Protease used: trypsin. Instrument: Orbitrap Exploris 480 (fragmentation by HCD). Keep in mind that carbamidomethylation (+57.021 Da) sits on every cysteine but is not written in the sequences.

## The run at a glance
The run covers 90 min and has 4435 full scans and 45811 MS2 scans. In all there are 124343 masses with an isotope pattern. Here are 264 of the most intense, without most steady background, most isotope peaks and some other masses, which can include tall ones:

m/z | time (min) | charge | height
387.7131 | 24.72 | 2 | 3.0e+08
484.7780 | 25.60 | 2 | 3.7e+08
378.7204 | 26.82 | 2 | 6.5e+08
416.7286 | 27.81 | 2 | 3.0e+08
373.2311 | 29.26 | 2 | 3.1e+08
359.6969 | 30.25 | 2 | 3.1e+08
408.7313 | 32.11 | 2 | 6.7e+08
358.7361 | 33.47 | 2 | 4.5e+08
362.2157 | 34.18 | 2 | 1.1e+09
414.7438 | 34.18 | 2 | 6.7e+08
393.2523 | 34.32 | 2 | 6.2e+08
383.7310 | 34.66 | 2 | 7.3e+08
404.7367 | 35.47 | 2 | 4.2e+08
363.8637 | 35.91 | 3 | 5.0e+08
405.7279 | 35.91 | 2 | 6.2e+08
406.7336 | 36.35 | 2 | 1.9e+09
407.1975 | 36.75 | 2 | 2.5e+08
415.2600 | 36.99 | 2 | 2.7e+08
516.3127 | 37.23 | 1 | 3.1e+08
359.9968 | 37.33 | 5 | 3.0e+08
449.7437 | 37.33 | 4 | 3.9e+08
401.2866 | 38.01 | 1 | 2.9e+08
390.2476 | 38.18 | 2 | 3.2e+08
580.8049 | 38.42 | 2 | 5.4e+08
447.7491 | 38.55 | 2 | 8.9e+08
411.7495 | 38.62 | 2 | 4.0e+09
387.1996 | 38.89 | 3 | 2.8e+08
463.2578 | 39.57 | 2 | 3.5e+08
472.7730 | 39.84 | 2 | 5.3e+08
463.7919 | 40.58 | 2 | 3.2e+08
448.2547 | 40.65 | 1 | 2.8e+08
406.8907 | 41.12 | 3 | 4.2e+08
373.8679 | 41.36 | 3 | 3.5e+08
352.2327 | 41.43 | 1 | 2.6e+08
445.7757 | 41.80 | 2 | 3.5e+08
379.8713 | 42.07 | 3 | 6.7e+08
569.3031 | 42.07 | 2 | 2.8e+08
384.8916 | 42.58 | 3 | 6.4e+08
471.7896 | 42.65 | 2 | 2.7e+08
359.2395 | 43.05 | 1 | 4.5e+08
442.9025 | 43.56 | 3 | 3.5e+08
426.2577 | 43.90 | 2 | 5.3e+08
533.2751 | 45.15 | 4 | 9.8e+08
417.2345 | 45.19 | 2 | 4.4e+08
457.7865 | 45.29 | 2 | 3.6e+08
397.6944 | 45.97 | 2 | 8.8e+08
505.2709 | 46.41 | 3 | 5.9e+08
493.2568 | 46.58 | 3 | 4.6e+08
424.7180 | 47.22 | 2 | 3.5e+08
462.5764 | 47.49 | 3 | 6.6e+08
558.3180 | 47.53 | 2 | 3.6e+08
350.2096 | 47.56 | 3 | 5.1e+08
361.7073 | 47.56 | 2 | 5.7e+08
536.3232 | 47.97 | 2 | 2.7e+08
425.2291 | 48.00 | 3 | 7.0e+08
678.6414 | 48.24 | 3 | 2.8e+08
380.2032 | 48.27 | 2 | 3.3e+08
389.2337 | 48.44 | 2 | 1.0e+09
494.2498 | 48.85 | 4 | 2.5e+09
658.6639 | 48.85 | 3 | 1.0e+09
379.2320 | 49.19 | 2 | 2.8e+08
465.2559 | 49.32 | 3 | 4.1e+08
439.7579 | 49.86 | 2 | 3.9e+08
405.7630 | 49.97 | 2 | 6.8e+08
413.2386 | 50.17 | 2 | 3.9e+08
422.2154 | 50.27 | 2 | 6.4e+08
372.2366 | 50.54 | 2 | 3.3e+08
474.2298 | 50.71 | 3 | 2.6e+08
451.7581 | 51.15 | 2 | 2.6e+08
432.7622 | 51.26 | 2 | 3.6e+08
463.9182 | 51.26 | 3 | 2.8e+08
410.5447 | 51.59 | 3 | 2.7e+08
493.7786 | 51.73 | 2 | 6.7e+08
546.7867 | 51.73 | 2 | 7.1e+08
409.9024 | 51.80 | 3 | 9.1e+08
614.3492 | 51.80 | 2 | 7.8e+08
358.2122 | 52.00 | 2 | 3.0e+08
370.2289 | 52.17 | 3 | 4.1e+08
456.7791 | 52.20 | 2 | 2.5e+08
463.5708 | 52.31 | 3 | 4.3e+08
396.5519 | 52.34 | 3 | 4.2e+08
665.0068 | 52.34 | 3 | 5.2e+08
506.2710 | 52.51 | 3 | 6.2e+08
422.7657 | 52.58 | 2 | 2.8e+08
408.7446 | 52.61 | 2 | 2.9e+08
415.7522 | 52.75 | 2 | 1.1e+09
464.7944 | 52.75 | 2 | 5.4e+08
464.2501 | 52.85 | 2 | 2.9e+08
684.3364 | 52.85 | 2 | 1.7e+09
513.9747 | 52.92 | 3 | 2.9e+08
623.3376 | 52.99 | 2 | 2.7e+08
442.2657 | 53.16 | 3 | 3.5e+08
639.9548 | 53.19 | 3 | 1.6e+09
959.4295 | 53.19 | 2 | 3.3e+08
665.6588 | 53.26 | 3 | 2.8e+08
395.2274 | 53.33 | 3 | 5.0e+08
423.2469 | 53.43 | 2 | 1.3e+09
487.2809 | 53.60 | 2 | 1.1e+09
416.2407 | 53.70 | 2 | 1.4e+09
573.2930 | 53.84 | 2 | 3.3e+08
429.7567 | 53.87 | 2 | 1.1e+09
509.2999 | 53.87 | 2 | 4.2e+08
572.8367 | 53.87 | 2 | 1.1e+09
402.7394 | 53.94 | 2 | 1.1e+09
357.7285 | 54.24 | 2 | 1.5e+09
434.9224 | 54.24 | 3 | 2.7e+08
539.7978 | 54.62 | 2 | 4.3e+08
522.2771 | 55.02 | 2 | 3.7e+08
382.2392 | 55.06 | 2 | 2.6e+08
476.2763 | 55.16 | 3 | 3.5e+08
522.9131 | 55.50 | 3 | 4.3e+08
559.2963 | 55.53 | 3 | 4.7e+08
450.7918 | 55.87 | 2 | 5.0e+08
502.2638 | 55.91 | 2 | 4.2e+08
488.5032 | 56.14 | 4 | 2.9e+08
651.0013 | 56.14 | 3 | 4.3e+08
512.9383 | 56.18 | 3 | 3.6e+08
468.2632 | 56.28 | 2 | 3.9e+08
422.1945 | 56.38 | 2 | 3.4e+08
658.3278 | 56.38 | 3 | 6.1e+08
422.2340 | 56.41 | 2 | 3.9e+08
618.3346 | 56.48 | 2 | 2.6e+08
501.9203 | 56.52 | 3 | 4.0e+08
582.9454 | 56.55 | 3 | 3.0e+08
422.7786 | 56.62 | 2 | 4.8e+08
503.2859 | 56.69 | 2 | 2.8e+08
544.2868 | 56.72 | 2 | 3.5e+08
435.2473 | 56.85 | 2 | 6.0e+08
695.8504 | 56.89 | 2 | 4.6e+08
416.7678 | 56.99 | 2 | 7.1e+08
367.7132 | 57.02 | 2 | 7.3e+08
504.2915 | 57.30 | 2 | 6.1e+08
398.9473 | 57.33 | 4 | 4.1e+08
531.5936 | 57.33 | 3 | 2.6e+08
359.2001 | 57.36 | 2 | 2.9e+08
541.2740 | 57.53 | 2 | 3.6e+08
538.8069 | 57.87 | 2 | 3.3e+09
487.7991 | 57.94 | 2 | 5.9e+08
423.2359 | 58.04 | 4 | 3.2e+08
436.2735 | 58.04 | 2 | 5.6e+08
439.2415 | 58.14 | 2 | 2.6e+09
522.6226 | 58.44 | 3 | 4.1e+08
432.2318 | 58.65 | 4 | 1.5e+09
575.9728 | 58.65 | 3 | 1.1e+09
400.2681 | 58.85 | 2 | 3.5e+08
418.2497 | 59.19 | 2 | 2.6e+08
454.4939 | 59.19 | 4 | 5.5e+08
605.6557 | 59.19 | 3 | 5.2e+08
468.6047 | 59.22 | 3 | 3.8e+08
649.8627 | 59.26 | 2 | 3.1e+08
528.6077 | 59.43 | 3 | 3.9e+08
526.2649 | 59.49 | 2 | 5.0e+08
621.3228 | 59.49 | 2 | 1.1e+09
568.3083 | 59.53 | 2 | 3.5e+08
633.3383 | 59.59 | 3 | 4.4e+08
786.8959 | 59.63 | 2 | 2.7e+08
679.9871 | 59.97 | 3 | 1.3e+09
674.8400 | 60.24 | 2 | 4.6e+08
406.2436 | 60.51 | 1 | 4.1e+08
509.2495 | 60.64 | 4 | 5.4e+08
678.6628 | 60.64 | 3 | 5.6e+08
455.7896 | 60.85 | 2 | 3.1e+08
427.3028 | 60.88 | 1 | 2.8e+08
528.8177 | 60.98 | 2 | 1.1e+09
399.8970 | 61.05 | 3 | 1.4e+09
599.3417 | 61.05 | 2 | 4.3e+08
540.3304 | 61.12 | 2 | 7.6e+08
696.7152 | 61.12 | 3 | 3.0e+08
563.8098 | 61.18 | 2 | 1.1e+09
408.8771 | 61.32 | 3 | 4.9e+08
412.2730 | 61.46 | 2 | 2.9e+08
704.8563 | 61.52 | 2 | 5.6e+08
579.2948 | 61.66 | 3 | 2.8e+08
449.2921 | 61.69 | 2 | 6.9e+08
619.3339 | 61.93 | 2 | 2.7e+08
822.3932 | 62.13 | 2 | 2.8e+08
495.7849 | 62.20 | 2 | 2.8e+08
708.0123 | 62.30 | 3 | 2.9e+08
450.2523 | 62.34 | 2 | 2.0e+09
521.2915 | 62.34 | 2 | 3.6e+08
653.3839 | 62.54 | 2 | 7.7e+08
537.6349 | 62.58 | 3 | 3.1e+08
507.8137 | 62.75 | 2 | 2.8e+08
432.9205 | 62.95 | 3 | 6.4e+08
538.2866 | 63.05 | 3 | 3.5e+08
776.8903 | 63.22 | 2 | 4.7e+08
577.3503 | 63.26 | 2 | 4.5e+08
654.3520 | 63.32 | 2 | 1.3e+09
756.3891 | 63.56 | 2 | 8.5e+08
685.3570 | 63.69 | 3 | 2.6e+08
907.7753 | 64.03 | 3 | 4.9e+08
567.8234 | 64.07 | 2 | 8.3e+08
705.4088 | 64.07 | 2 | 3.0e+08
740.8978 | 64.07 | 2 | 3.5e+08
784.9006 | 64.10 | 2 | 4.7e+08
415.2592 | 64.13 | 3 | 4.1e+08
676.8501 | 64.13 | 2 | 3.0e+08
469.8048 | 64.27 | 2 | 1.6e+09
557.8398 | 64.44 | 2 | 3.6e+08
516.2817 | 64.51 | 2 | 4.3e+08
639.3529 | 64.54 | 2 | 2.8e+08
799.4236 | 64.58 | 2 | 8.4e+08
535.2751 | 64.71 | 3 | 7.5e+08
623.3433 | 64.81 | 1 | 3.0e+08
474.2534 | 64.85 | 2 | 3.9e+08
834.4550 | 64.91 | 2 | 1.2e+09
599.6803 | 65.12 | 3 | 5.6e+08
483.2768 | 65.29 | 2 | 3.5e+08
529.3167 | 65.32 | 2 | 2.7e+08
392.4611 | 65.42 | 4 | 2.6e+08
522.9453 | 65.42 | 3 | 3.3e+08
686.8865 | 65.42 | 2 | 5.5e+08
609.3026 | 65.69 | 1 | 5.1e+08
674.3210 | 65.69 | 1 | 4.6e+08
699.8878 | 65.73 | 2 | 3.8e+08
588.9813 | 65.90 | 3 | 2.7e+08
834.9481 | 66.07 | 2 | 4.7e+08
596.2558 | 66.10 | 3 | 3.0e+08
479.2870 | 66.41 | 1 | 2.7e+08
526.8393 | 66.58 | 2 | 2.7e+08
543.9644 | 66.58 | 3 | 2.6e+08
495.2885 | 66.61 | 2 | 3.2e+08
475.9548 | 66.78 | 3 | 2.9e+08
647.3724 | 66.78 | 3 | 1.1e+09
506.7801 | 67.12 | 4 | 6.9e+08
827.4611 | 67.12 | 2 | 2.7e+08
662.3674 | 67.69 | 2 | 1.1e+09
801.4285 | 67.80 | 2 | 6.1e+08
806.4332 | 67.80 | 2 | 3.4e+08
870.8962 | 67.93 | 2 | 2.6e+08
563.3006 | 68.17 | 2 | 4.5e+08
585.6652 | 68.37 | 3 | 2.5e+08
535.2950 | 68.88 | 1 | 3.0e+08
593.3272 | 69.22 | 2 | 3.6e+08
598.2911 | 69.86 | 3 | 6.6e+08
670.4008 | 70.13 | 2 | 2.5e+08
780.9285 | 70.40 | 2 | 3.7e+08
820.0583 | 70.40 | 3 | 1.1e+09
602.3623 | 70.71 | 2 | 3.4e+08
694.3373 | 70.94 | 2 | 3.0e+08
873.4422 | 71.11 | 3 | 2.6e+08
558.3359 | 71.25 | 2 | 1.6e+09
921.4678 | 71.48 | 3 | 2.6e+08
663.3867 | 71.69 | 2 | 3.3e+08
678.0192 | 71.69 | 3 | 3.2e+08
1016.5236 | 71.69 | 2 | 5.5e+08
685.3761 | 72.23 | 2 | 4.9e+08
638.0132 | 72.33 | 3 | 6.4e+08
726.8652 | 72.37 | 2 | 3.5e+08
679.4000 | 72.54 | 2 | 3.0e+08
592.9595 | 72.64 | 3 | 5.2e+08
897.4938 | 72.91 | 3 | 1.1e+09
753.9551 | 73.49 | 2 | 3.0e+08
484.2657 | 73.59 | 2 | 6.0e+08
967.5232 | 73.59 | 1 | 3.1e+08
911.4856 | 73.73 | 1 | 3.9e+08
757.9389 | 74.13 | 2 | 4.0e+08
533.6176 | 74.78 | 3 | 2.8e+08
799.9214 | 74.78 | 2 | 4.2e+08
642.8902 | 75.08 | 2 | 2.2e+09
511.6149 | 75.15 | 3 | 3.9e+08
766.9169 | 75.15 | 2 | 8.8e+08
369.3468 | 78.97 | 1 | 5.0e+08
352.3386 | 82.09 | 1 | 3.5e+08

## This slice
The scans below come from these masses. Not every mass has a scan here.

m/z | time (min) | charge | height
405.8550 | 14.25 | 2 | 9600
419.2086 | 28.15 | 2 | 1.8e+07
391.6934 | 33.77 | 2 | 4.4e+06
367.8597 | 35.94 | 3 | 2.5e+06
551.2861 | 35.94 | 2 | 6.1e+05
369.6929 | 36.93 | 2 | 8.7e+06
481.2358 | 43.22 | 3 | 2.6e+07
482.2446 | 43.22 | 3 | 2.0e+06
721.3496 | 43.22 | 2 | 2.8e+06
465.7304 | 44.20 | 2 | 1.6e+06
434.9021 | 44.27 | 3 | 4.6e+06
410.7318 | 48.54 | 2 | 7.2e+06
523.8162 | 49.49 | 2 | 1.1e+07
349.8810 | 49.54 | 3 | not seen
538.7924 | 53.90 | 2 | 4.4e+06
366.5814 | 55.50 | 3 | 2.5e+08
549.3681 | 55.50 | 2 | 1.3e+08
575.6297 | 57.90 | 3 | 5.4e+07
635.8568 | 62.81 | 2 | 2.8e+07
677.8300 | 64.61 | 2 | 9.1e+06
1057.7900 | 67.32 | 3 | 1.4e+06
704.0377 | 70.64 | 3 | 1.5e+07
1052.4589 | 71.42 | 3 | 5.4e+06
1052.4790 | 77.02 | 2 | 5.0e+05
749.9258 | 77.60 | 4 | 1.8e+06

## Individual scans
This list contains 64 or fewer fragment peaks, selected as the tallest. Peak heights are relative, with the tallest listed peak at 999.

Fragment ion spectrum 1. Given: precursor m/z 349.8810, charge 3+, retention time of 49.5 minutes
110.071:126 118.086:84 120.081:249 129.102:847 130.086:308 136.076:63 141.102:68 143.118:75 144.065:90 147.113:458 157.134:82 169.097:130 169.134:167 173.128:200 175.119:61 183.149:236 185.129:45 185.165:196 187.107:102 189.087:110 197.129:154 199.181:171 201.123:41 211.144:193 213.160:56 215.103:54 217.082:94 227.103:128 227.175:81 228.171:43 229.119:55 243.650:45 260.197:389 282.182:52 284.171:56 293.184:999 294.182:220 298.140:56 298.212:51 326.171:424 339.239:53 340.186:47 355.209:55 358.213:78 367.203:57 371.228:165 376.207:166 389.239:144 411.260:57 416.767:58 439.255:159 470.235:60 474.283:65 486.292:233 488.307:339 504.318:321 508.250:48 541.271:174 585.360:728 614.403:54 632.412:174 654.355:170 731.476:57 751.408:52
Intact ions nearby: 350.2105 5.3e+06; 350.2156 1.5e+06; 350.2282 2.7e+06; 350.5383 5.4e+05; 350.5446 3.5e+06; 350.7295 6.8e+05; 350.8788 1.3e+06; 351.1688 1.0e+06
Interpretation: VDTVKPLFK with an M+1 precursor [secure]
Marked peaks: 129.102 is y1-H2O+, 147.113 is y1+, 504.318 is y4+, 130.086 is y1-NH3+, 120.081 is imm F, 294.182 is y2+, 632.412 is y5+, 187.107 is a2+, 358.213 is int PLF, 474.283 is y8++, 416.767 is y7++, 731.476 is y6+, 298.140 is b3-H2O+, 215.103 is b2+, 339.239 is int KPL

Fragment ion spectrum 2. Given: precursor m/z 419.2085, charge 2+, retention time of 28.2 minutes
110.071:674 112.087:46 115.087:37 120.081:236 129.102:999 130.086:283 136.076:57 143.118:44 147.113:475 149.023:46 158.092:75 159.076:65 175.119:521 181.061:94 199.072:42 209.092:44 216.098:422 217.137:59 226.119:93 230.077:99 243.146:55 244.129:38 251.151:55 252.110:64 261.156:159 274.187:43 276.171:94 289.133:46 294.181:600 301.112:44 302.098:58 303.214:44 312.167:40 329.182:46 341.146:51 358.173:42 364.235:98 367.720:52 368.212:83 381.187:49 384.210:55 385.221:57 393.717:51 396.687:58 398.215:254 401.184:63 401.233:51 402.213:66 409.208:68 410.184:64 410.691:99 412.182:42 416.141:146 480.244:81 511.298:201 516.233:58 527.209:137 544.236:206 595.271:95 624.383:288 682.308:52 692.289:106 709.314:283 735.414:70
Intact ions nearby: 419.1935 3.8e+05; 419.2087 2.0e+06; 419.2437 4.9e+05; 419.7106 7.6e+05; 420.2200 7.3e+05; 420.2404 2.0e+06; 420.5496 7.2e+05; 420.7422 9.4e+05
Interpretation: KNDADFK [secure]
Marked peaks: 129.102 is y1-H2O+, 294.181 is y2+, 147.113 is y1+, 709.314 is y6+, 130.086 is y1-NH3+, 120.081 is imm F, 544.236 is b5+, 416.141 is int NDAD, 527.209 is b5-NH3+, 692.289 is y6-NH3+, 410.691 is p-NH3++, 595.271 is y5+, 276.171 is y2-H2O+, 226.119 is b2-NH3+, 480.244 is y4+, 409.208 is y3+, 302.098 is int DAD, 243.146 is b2+, 341.146 is b3-NH3+, 289.133 is y5-H2O++, 301.112 is int NDA, 358.173 is b3+, 412.182 is b4-NH3+

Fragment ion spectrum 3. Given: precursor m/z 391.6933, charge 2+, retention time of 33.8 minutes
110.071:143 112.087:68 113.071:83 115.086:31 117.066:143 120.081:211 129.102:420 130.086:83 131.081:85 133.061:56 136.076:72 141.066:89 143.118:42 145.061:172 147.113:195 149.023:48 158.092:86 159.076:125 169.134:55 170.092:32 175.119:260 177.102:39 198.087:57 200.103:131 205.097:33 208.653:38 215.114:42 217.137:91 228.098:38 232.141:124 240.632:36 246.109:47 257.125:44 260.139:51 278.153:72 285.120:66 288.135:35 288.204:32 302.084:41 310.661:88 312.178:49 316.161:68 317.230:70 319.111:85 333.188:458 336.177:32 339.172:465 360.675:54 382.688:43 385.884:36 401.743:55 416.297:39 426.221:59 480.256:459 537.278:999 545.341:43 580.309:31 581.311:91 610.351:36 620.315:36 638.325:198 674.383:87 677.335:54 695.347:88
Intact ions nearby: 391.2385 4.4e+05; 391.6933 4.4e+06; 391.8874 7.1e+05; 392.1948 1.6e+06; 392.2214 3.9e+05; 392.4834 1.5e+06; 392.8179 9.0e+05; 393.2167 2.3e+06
Interpretation: SGTGFTGR [secure]
Marked peaks: 537.278 is y5+, 339.172 is y7-H2O++, 480.256 is y4+, 333.188 is y3+, 175.119 is y1+, 120.081 is imm F, 638.325 is y6+, 145.061 is b2+, 117.066 is a2+, 159.076 is int GT, 232.141 is y2+, 141.066 is int GT-H2O, 695.347 is y7+, 310.661 is y6-H2O++, 158.092 is y1-NH3+, 131.081 is int GT-CO, 316.161 is y3-NH3+, 112.087 is imm R-NH3, 285.120 is b4-H2O+, 677.335 is y7-H2O+, 260.139 is y5-H2O++, 246.109 is b3+, 382.688 is p-H2O++, 215.114 is y2-NH3+, 177.102 is int GF-CO, 228.098 is b3-H2O+, 240.632 is y4++, 620.315 is y6-H2O+, 205.097 is int GF

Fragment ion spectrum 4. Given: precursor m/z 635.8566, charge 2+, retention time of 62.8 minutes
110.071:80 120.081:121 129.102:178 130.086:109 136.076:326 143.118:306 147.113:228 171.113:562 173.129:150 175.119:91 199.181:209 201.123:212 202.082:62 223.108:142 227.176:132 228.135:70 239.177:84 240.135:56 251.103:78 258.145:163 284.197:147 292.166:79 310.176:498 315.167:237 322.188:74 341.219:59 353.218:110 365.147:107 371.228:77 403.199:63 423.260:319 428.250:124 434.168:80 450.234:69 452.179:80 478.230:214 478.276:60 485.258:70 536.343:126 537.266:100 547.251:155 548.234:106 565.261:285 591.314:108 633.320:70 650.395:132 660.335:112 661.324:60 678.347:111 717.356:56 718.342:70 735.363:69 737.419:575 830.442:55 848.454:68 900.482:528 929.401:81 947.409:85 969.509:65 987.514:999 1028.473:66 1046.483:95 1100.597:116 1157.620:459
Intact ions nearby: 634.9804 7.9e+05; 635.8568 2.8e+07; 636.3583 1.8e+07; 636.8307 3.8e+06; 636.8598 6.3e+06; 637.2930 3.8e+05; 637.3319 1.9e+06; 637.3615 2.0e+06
Interpretation: LGLSYSNLIYK [secure]
Marked peaks: 987.514 is y8+, 737.419 is y6+, 171.113 is b2+, 900.482 is y7+, 310.176 is y2+, 1157.620 is y10+, 136.076 is imm Y, 423.260 is y3+, 143.118 is a2+, 315.167 is int SNL, 147.113 is y1+, 478.230 is int YSNL, 201.123 is int LS, 199.181 is int LI-CO, 129.102 is y1-H2O+, 258.145 is int GLS, 173.129 is int LS-CO, 284.197 is b3+, 223.108 is int SY-CO, 227.176 is int LI, 536.343 is y4+, 428.250 is int SNLI, 1100.597 is y9+, 353.218 is b4-H2O+, 130.086 is y1-NH3+, 365.147 is int YSN, 452.179 is int SYSN, 292.166 is y2-H2O+, 251.103 is int SY, 371.228 is b4+, 718.342 is b7-NH3+, 485.258 is y8-H2O++, 228.135 is int NL, 735.363 is b7+, 848.454 is b8+, 969.509 is y8-H2O+, 202.082 is int SN, 341.219 is int NLI, 717.356 is b7-H2O+, 240.135 is int GLS-H2O, 830.442 is b8-H2O+

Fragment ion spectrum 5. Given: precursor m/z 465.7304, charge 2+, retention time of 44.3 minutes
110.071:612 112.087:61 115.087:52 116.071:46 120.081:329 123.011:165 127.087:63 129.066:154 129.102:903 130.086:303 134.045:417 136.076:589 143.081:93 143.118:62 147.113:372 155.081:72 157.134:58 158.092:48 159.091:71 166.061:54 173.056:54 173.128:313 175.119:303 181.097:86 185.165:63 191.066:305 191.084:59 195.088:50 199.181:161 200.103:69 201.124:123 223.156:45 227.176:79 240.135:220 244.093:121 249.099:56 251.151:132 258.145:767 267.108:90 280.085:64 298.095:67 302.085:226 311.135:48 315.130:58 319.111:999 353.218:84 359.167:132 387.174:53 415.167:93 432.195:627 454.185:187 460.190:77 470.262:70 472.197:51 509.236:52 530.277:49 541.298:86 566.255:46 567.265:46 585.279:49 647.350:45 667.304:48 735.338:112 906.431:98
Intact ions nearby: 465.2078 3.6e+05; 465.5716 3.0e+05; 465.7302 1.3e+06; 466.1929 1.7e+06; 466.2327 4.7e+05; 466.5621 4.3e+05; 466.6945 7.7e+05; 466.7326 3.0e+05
Interpretation: LLDQAQAGD [favoured]
Marked peaks: 134.045 is y1+, 191.066 is y2+, 199.181 is a2+, 244.093 is y3-H2O+, 541.298 is b5+, 227.176 is b2+, 470.262 is b4+, 173.056 is y2-H2O+

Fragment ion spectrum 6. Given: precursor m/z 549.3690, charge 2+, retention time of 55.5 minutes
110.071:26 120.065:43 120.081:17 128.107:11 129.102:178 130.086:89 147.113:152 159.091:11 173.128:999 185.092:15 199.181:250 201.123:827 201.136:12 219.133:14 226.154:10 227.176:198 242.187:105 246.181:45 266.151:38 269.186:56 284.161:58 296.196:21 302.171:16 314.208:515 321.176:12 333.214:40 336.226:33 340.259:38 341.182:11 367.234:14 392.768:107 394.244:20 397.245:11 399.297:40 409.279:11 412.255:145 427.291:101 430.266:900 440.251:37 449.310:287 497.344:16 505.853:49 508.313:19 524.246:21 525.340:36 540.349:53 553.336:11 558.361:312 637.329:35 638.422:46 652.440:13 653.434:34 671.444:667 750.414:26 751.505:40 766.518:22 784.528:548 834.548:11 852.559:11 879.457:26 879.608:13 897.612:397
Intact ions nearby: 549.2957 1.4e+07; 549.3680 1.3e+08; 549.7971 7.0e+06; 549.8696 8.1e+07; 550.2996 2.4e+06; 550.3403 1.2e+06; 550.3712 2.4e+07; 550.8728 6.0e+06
Interpretation: SLLILKPSVK [secure]
Marked peaks: 173.128 is a2+, 430.266 is y4+, 201.123 is b2+, 671.444 is y6+, 784.528 is y7+, 314.208 is b3+, 897.612 is y8+, 558.361 is y5+, 449.310 is y8++, 199.181 is int LL-CO, 227.176 is int LL, 129.102 is y1-H2O+, 147.113 is y1+, 412.255 is y4-H2O+, 392.768 is y7++, 242.187 is int LK, 427.291 is b4+, 130.086 is y1-NH3+, 284.161 is int PSV, 540.349 is y5-H2O+, 505.853 is y9++, 246.181 is y2+, 399.297 is a4+, 333.214 is y3+, 266.151 is int PSV-H2O, 340.259 is int LLI, 653.434 is y6-H2O+, 336.226 is y6++, 766.518 is y7-H2O+, 296.196 is b3-H2O+, 185.092 is int PS, 879.608 is y8-H2O+, 409.279 is b4-H2O+, 834.548 is b8-H2O+, 852.559 is b8+, 226.154 is int KP

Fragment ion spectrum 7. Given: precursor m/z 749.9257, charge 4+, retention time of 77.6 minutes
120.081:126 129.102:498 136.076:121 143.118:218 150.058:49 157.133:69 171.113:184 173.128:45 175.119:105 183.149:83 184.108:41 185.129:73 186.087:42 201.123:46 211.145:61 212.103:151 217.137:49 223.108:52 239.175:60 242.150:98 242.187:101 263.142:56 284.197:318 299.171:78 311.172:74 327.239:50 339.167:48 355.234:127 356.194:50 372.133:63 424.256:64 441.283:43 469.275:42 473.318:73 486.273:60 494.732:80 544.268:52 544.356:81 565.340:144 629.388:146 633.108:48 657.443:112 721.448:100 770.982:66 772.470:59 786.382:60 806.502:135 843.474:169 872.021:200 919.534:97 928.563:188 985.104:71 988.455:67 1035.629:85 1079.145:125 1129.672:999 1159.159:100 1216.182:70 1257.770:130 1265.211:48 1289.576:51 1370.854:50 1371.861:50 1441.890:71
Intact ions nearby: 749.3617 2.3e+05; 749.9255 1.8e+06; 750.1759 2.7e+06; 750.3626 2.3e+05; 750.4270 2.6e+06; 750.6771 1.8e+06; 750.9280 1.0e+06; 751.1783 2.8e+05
Interpretation: GIIANPNCSTIIMAVALKPIFDLAGIKR [secure]
Marked peaks: 1129.672 is y10+, 284.197 is b3+, 143.118 is a2+, 872.021 is y16++, 928.563 is y17++, 171.113 is b2+, 843.474 is y23+++, 212.103 is int NP, 629.388 is y11++, 565.340 is y10++, 806.502 is y15++, 1257.770 is y11+, 355.234 is b4+, 120.081 is imm F, 1079.145 is y20++, 657.443 is y6+, 175.119 is y1+, 242.187 is int LK, 721.448 is y13++, 1159.159 is y21++, 242.150 is int AVA, 919.534 is y8+, 1035.629 is y19++, 183.149 is int PI-CO, 544.356 is y5+, 299.171 is int IAN, 185.129 is int IA, 473.318 is y4+, 985.104 is y18++, 1441.890 is y13+, 1216.182 is y22++, 157.133 is int IA-CO, 770.982 is y14++, 372.133 is int PNC, 211.145 is int PI, 772.470 is y7+, 327.239 is a4+, 1371.861 is y12+ isotope, 1370.854 is y12+, 441.283 is a5+, 186.087 is int AN, 469.275 is b5+, 184.108 is int NP-CO

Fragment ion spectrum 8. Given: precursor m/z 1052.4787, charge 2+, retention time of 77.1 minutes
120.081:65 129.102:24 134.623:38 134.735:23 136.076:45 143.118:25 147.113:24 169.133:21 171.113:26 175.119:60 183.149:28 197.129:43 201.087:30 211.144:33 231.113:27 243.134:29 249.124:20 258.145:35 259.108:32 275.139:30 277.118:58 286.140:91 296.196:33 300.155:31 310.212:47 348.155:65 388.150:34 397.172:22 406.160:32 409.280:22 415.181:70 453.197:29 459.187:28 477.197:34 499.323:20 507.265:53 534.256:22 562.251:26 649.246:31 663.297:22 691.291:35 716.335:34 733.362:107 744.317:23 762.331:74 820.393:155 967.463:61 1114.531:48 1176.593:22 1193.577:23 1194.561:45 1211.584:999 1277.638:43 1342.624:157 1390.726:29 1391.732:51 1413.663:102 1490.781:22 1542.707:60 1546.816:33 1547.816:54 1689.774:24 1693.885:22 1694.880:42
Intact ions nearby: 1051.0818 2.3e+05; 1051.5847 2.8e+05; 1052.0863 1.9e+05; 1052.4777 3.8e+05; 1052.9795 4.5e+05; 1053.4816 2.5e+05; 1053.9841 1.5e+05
Interpretation: DGIEFEAMPFFSPENFAR [secure]
Marked peaks: 1211.584 is y10+, 1342.624 is y11+, 820.393 is y7+, 733.362 is y6+, 1413.663 is y12+, 286.140 is b3+, 762.331 is b7+, 415.181 is b4+, 348.155 is int FEA, 120.081 is imm F, 967.463 is y8+, 175.119 is y1+, 1542.707 is y13+, 277.118 is int EF, 507.265 is y4+, 1114.531 is y9+, 1194.561 is y10-NH3+, 691.291 is b6+, 258.145 is a3+, 716.335 is y6-NH3+, 477.197 is int EFEA, 388.150 is int EFE-H2O, 259.108 is int EF-H2O, 406.160 is int EFE, 300.155 is int GIE, 201.087 is int EA, 243.134 is int IE, 171.113 is int GI, 562.251 is b5+, 143.118 is int GI-CO, 1689.774 is y14+, 1193.577 is y10-H2O+, 744.317 is b7-H2O+, 397.172 is b4-H2O+, 663.297 is y11-NH3++, 534.256 is a5+, 249.124 is int EF-CO

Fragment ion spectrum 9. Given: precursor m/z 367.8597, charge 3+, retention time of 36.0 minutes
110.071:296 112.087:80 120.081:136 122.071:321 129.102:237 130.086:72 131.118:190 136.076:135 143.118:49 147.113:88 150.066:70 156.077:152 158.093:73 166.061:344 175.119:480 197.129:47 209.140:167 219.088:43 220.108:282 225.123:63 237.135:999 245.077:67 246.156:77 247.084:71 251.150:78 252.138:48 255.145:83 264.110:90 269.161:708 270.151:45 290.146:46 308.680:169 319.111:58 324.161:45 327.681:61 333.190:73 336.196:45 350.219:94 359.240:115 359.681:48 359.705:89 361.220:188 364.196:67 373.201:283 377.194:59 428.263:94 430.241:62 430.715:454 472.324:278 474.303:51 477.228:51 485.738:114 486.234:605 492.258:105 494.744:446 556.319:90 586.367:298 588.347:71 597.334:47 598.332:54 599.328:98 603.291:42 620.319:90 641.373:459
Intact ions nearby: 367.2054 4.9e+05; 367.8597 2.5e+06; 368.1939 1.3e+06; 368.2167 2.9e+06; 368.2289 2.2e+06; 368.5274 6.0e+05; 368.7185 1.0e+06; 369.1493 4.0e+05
Interpretation: LQDEIGRDR [secure]
Marked peaks: 175.119 is y1+, 430.715 is y7++, 494.744 is y8++, 373.201 is y6++, 308.680 is y5++, 485.738 is y8-H2O++, 599.328 is y5-NH3+, 112.087 is imm R-NH3, 158.093 is y1-NH3+, 364.196 is y6-H2O++, 225.123 is b2-NH3+, 252.138 is y4++, 290.146 is y2+

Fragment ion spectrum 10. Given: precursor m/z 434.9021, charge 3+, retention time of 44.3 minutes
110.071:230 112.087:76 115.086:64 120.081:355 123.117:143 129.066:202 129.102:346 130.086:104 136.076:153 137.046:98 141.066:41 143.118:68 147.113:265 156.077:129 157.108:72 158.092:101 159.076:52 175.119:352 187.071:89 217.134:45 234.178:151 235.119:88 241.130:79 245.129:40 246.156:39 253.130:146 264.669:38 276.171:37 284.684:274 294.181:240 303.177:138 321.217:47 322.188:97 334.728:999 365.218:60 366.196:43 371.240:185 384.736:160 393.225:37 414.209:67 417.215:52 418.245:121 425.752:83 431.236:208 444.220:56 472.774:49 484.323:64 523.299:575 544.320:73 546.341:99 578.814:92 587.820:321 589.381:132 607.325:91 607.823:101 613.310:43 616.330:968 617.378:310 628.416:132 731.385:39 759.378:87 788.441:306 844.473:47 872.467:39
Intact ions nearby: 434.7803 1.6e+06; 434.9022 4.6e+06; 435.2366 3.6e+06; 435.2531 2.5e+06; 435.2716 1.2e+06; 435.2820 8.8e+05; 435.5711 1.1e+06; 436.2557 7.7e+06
Interpretation: AGETRPFLQGAR [secure]
Marked peaks: 616.330 is y11++, 523.299 is y9++, 120.081 is imm F, 175.119 is y1+, 587.820 is y10++, 788.441 is y7+, 431.236 is y4+, 129.066 is b2+, 303.177 is y3+, 158.092 is y1-NH3+, 607.823 is y11-NH3++, 578.814 is y10-H2O++, 607.325 is y11-H2O++, 187.071 is int GE, 759.378 is b7+, 112.087 is imm R-NH3, 544.320 is y5+, 157.108 is y1-H2O+, 414.209 is y4-NH3+, 444.220 is int GETR, 159.076 is int GE-CO, 472.774 is y8++, 844.473 is a8+, 217.134 is int PF-CO, 245.129 is int PF, 872.467 is b8+, 246.156 is y2+, 731.385 is a7+

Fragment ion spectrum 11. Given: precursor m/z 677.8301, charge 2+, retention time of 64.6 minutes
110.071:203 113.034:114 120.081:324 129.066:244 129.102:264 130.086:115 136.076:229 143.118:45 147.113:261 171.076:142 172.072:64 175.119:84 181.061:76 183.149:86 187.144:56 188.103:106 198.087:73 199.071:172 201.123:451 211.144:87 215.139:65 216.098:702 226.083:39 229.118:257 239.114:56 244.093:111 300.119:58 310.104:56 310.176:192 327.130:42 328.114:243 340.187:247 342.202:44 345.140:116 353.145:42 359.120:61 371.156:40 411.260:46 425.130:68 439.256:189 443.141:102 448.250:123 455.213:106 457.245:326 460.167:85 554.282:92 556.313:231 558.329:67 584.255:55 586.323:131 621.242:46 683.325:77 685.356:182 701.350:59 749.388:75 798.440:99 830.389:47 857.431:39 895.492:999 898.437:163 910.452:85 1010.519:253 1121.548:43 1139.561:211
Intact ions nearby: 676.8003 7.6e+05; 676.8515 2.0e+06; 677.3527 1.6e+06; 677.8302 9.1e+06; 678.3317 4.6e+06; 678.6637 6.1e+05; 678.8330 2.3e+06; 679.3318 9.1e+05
Interpretation: TNEDPLEVFYK [secure]
Marked peaks: 895.492 is y7+, 216.098 is b2+, 201.123 is int EV-CO, 457.245 is y3+, 120.081 is imm F, 129.102 is y1-H2O+, 147.113 is y1+, 229.118 is int EV, 1010.519 is y8+, 340.187 is int PLE, 328.114 is b3-NH3+, 556.313 is y4+, 136.076 is imm Y, 1139.561 is y9+, 310.176 is y2+, 439.256 is int PLEV, 685.356 is y5+, 199.071 is b2-NH3+, 586.323 is int PLEVF, 448.250 is y7++, 345.140 is b3+, 130.086 is y1-NH3+, 244.093 is int NE, 455.213 is int EDPL, 188.103 is a2+, 443.141 is b4-NH3+, 798.440 is y6+, 211.144 is int PL, 183.149 is int PL-CO, 460.167 is b4+, 749.388 is int PLEVFY, 198.087 is b2-H2O+, 359.120 is int NED, 342.202 is int LEV, 1121.548 is y9-H2O+, 327.130 is b3-H2O+, 226.083 is int NE-H2O

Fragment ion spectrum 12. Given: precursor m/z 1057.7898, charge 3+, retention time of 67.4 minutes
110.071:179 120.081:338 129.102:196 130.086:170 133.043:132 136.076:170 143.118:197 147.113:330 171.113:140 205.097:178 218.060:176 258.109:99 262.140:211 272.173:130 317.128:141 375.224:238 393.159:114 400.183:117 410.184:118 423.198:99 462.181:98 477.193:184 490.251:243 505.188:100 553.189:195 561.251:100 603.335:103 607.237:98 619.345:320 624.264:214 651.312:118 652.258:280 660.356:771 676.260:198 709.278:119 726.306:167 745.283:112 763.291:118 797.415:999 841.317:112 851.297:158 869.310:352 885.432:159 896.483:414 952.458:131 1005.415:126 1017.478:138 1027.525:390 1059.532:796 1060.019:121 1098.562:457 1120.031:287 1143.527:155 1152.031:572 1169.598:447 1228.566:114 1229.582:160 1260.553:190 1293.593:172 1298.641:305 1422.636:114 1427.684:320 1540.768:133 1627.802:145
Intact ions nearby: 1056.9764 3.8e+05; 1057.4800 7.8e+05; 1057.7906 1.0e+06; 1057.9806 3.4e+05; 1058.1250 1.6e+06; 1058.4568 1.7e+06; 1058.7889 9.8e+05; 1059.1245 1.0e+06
Interpretation: FGMGCVGCPSSQM[+15.9949]ESLEEAAMVHGLDLDK [secure]
Marked peaks: 797.415 is y7+, 660.356 is y6+, 1152.031 is y21++, 1098.562 is y10+, 1169.598 is y11+, 896.483 is y8+, 1027.525 is y9+, 869.310 is b8+, 120.081 is imm F, 147.113 is y1+, 1427.684 is y13+, 1298.641 is y12+, 1120.031 is y21-CH4SO++, 652.258 is b6+, 490.251 is y4+, 375.224 is y3+, 624.264 is a6+, 262.140 is y2+, 676.260 is int PSSQM[+15.9949]E, 143.118 is int GL-CO, 129.102 is y1-H2O+, 553.189 is b5+, 1260.553 is y23++, 110.071 is imm H, 205.097 is b2+, 218.060 is int GC, 130.086 is y1-NH3+, 851.297 is b8-H2O+, 1143.527 is y21-NH3++, 1627.802 is y15+, 317.128 is int GCV, 171.113 is int GL, 1540.768 is y14+, 133.043 is imm C(cam), 709.278 is b7+, 400.183 is int PSSQ, 393.159 is b4+, 841.317 is a8+, 603.335 is y5+, 423.198 is int HGLD

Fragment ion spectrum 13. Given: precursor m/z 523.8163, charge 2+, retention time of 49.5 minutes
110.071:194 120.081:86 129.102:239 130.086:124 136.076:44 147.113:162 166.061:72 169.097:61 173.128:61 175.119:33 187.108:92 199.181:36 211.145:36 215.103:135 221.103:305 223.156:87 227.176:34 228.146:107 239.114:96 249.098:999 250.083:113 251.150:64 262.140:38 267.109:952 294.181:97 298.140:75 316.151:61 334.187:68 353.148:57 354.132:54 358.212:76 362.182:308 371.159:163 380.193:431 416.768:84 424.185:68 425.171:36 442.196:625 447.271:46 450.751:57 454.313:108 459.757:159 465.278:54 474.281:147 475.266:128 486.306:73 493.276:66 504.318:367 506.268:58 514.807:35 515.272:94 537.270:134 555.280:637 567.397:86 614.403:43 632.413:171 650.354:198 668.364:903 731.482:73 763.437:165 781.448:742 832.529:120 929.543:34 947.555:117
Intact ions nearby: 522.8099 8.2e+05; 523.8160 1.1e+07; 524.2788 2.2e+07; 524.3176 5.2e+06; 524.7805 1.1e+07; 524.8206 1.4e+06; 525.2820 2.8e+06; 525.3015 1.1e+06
Interpretation: VDTVKPLFK [secure]
Marked peaks: 504.318 is y4+, 129.102 is y1-H2O+, 632.413 is y5+, 147.113 is y1+, 474.281 is y8++, 215.103 is b2+, 130.086 is y1-NH3+, 832.529 is y7+, 947.555 is y8+, 294.181 is y2+, 187.108 is a2+, 120.081 is imm F, 416.768 is y7++, 298.140 is b3-H2O+, 731.482 is y6+, 486.306 is y4-H2O+, 316.151 is b3+, 465.278 is y8-H2O++, 514.807 is p-H2O++, 929.543 is y8-H2O+

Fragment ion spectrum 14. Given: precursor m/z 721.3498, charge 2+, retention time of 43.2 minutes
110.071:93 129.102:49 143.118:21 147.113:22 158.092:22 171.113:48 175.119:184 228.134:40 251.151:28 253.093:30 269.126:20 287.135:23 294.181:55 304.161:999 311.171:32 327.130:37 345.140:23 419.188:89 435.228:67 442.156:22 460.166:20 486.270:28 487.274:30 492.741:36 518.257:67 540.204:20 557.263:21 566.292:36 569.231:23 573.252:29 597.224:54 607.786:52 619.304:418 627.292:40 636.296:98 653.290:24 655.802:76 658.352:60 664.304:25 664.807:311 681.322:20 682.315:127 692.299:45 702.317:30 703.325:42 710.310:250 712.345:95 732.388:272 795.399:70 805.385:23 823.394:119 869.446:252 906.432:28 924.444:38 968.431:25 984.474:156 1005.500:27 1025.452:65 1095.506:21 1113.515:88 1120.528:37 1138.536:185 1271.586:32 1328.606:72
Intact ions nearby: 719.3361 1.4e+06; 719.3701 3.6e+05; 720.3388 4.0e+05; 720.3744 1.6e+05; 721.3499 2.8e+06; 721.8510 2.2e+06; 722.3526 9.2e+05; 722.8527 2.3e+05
Interpretation: IGGTEDHITVDER [secure]
Marked peaks: 304.161 is y2+, 619.304 is y5+, 664.807 is y12++, 732.388 is y6+, 869.446 is y7+, 710.310 is b7+, 1138.536 is b11+, 175.119 is y1+, 984.474 is y8+, 682.315 is a7+, 823.394 is b8+, 636.296 is y11++, 712.345 is p-H2O++, 110.071 is imm H, 419.188 is y3+, 1113.515 is y9+, 655.802 is y12-H2O++, 1328.606 is y12+, 795.399 is a8+, 518.257 is y4+, 435.228 is y7++, 607.786 is y10++, 171.113 is b2+, 692.299 is b7-H2O+, 627.292 is y11-H2O++, 228.134 is b3+, 924.444 is b9+, 1120.528 is b11-H2O+, 492.741 is y8++, 311.171 is b4-H2O+, 1271.586 is y11+, 253.093 is int DH, 573.252 is b6+, 906.432 is b9-H2O+, 251.151 is int HI, 1005.500 is b10-H2O+, 287.135 is y2-NH3+, 805.385 is b8-H2O+, 345.140 is int GGTE, 158.092 is y1-NH3+, 557.263 is y9++, 143.118 is a2+, 1095.506 is y9-H2O+

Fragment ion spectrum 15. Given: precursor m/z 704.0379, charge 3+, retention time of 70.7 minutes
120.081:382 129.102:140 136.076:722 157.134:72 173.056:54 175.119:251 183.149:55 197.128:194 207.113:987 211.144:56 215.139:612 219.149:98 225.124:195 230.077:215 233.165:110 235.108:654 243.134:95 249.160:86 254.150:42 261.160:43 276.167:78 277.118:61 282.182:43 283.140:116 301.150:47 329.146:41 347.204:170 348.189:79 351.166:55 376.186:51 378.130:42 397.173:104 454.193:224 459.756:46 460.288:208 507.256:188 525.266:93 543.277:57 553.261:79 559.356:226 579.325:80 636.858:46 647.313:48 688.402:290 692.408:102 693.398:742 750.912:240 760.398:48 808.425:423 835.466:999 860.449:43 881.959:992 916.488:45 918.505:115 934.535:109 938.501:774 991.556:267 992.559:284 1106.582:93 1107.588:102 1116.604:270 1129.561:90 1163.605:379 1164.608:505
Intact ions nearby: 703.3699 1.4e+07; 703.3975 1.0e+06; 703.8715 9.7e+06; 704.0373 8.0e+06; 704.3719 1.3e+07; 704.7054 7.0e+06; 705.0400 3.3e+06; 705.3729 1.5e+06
Interpretation: AYLFDDLRPTPELSFAVR [secure]
Marked peaks: 881.959 is y15++, 207.113 is a2+, 938.501 is y16++, 693.398 is y12++, 136.076 is imm Y, 235.108 is b2+, 215.139 is int EL-CO, 808.425 is y14++, 120.081 is imm F, 1116.604 is y10+, 175.119 is y1+, 750.912 is y13++, 225.124 is int EL-H2O, 918.505 is y8+, 233.165 is int LF-CO, 692.408 is y6+, 243.134 is int EL, 579.325 is y5+, 348.189 is b3+, 376.186 is int LFD, 636.858 is y11++, 459.756 is y8++, 261.160 is int LF, 378.130 is int FDD

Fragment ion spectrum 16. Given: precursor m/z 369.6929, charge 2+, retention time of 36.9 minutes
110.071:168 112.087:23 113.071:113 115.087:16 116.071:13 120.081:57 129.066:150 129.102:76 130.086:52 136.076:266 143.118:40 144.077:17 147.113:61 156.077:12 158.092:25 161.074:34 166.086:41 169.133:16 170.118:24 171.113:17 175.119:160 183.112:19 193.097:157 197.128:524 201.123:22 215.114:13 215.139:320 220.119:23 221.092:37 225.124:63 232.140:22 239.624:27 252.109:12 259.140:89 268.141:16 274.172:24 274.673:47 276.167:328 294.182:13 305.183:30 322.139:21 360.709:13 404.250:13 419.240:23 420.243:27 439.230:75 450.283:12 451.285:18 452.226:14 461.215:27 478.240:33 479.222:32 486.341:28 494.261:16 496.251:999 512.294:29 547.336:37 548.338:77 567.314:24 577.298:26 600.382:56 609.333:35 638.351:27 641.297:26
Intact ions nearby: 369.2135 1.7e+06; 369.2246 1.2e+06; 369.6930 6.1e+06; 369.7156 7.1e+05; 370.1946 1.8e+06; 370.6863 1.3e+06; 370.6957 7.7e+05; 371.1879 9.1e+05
Interpretation: no reliable match

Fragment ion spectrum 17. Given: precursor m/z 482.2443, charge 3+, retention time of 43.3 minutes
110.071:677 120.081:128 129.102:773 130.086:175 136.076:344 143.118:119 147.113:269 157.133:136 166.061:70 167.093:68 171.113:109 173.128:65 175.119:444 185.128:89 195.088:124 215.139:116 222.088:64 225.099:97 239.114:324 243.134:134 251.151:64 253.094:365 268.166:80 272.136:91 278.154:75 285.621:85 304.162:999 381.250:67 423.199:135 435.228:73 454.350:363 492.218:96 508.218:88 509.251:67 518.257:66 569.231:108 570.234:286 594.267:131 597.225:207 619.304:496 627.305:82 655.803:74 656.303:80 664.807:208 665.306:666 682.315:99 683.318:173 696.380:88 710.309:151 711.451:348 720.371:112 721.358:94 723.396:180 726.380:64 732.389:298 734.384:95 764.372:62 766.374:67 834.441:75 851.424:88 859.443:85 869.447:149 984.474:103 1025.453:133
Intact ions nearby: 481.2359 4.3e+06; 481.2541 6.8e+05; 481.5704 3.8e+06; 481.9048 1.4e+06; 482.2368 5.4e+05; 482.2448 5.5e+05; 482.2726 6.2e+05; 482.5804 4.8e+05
Interpretation: IGGTEDHITVDER with an M+3 precursor [probable]
Marked peaks: 304.162 is y2+, 110.071 is imm H, 665.306 is y12++ isotope, 619.304 is y5+, 175.119 is y1+, 732.389 is y6+, 664.807 is y12++, 683.318 is a7+ isotope, 710.309 is b7+, 869.447 is y7+, 143.118 is a2+, 171.113 is b2+, 984.474 is y8+, 682.315 is a7+, 656.303 is y12-H2O++ isotope, 655.803 is y12-H2O++, 435.228 is y7++, 518.257 is y4+

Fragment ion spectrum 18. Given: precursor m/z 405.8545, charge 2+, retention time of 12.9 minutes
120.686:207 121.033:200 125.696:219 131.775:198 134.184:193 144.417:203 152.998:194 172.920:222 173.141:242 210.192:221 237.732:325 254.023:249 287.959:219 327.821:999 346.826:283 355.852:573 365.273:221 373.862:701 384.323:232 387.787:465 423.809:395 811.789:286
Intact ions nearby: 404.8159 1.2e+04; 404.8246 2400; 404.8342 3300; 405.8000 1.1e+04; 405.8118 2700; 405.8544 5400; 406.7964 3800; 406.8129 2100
Interpretation: none found

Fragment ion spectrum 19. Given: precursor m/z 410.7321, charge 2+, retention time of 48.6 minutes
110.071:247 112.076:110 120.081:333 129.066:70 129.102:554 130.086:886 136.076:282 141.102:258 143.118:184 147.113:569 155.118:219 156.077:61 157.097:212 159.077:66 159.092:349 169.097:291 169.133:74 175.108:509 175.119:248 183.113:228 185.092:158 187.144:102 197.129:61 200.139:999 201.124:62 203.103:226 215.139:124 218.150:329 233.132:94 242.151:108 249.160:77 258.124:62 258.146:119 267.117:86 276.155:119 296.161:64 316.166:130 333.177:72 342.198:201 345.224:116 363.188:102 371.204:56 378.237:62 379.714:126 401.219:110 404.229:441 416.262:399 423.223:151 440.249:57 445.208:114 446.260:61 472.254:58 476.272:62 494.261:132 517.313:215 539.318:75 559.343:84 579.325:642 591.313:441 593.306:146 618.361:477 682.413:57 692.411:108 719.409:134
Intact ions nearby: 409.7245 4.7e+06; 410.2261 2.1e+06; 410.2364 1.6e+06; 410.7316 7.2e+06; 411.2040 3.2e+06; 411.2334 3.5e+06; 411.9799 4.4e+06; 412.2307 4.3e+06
Interpretation: TTTLWAK [secure]
Marked peaks: 200.139 is y2-H2O+, 130.086 is y1-NH3+, 147.113 is y1+, 129.102 is y1-H2O+, 175.108 is a2+, 618.361 is y5+, 404.229 is y3+, 159.092 is imm W, 218.150 is y2+, 203.103 is b2+, 517.313 is y4+, 185.092 is b2-H2O+, 719.409 is y6+, 276.155 is a3+, 401.219 is int TLW, 201.124 is y2-NH3+, 472.254 is int TLWA

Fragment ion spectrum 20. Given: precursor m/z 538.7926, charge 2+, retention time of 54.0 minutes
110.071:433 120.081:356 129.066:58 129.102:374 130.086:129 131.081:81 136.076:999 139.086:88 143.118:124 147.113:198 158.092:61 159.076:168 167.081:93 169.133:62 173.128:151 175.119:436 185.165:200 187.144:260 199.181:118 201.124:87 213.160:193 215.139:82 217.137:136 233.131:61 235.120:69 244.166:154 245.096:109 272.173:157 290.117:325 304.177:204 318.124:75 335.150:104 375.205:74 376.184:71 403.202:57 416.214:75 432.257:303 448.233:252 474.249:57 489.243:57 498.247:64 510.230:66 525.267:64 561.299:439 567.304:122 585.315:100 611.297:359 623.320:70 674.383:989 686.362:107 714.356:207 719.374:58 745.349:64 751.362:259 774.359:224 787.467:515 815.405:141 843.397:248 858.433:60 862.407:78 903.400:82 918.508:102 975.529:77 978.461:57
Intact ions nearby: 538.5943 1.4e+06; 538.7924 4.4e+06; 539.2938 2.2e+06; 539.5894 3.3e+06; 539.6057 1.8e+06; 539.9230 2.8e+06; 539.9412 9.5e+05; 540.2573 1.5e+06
Interpretation: TGMILEGTVR [secure]
Marked peaks: 674.383 is y6+, 787.467 is y7+, 561.299 is y5+, 175.119 is y1+, 290.117 is b3+, 432.257 is y4+, 159.076 is b2+, 918.508 is y8+, 131.081 is a2+, 975.529 is y9+, 375.205 is a4+, 158.092 is y1-NH3+, 403.202 is b4+
Likely also present: RFPPSEEYYLCR (3+), giving 304.177 is b2+, 335.150 is y2+, 448.233 is y3+, 585.315 is b5+, 611.297 is y4+, 714.356 is b6+, 774.359 is y5+, 843.397 is b7+, 903.400 is y6+

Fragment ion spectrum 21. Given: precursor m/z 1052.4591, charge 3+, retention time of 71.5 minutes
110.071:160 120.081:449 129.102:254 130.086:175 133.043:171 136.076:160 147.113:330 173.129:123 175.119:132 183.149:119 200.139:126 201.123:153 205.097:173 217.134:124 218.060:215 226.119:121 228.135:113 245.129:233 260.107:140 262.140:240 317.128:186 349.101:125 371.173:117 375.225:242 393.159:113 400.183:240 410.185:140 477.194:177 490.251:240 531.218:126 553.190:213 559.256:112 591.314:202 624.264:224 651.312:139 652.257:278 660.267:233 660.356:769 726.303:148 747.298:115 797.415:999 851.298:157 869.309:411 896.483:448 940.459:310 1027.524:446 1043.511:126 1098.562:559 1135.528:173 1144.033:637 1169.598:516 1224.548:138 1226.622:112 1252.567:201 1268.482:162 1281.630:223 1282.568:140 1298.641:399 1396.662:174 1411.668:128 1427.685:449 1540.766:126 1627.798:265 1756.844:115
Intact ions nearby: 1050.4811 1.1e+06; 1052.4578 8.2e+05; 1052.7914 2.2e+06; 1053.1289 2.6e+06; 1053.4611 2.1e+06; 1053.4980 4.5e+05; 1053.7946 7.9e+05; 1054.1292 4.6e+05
Relative to scan 12, this peptide measures about 15.99 Da lighter. The peaks in common include scan 12's y8+, y9+, y10+, y11+, y12+, y13+, y14+ and y15+. Moved by the same mass, divided by the ion's charge: that scan's y21++ to 1144.033, y23++ to 1252.567.
Interpretation: FGMGCVGCPSSQMESLEEAAMVHGLDLDK [secure]
Marked peaks: 797.415 is y7+, 660.356 is y6+, 1144.033 is y21++, 1098.562 is y10+, 1169.598 is y11+, 120.081 is imm F, 1427.685 is y13+, 896.483 is y8+, 1027.524 is y9+, 869.309 is b8+, 1298.641 is y12+, 147.113 is y1+, 652.257 is b6+, 1627.798 is y15+, 129.102 is y1-H2O+, 375.225 is y3+, 400.183 is int PSSQ, 262.140 is y2+, 490.251 is y4+, 660.267 is int PSSQME, 624.264 is a6+, 218.060 is int GC, 553.190 is b5+, 1252.567 is y23++, 317.128 is int GCV, 130.086 is y1-NH3+, 205.097 is b2+, 1135.528 is y21-NH3++, 133.043 is imm C(cam), 1268.482 is b12+, 110.071 is imm H, 851.298 is b8-H2O+, 201.123 is int SL, 260.107 is int CV, 1540.766 is y14+, 349.101 is int MGC, 173.129 is int SL-CO, 1756.844 is y16+, 393.159 is b4+

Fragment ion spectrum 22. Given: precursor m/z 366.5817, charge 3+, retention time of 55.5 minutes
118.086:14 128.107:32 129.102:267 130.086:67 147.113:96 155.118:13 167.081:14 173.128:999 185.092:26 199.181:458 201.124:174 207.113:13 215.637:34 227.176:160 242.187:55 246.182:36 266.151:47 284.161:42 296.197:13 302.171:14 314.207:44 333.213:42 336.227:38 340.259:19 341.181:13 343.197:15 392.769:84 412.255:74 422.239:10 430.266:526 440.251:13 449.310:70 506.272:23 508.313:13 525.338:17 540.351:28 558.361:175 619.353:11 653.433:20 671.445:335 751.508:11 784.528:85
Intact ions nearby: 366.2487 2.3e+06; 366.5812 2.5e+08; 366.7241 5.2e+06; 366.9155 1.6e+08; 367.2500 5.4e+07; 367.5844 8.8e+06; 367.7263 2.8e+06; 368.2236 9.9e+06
Same neutral mass as scan 6, at another charge and at about the same time. Recurring here: scan 6's y3+, y4+, y5+, y6+, y6++, y7+, y7++ and y8++.
Interpretation: SLLILKPSVK [secure]
Marked peaks: 173.128 is a2+, 430.266 is y4+, 199.181 is int LL-CO, 671.445 is y6+, 129.102 is y1-H2O+, 558.361 is y5+, 201.124 is b2+, 227.176 is int LL, 147.113 is y1+, 784.528 is y7+, 392.769 is y7++, 412.255 is y4-H2O+, 449.310 is y8++, 130.086 is y1-NH3+, 242.187 is int LK, 266.151 is int PSV-H2O, 314.207 is b3+, 284.161 is int PSV, 333.213 is y3+, 336.227 is y6++, 246.182 is y2+, 215.637 is y4++, 540.351 is y5-H2O+, 185.092 is int PS, 653.433 is y6-H2O+, 340.259 is int LLI, 167.081 is int PS-H2O, 296.197 is b3-H2O+

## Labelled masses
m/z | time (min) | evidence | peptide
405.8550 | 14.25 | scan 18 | no label
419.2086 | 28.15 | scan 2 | KNDADFK
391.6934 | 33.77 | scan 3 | SGTGFTGR
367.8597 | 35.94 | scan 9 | LQDEIGRDR
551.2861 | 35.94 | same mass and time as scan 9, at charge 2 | LQDEIGRDR
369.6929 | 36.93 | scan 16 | no label
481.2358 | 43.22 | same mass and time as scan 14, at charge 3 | IGGTEDHITVDER
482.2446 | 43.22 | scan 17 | IGGTEDHITVDER with an M+3 precursor
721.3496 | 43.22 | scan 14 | IGGTEDHITVDER
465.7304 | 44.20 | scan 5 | LLDQAQAGD (uncertain)
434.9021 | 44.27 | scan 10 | AGETRPFLQGAR
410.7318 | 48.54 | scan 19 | TTTLWAK
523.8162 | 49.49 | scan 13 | VDTVKPLFK
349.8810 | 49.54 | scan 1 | VDTVKPLFK with an M+1 precursor
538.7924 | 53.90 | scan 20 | TGMILEGTVR
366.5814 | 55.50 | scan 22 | SLLILKPSVK
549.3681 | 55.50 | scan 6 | SLLILKPSVK
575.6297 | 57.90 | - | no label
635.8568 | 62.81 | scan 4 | LGLSYSNLIYK
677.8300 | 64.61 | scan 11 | TNEDPLEVFYK
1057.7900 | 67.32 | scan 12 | FGMGCVGCPSSQM[+15.9949]ESLEEAAMVHGLDLDK
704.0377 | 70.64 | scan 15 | AYLFDDLRPTPELSFAVR
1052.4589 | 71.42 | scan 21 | FGMGCVGCPSSQMESLEEAAMVHGLDLDK
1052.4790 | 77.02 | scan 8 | DGIEFEAMPFFSPENFAR
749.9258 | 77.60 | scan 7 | GIIANPNCSTIIMAVALKPIFDLAGIKR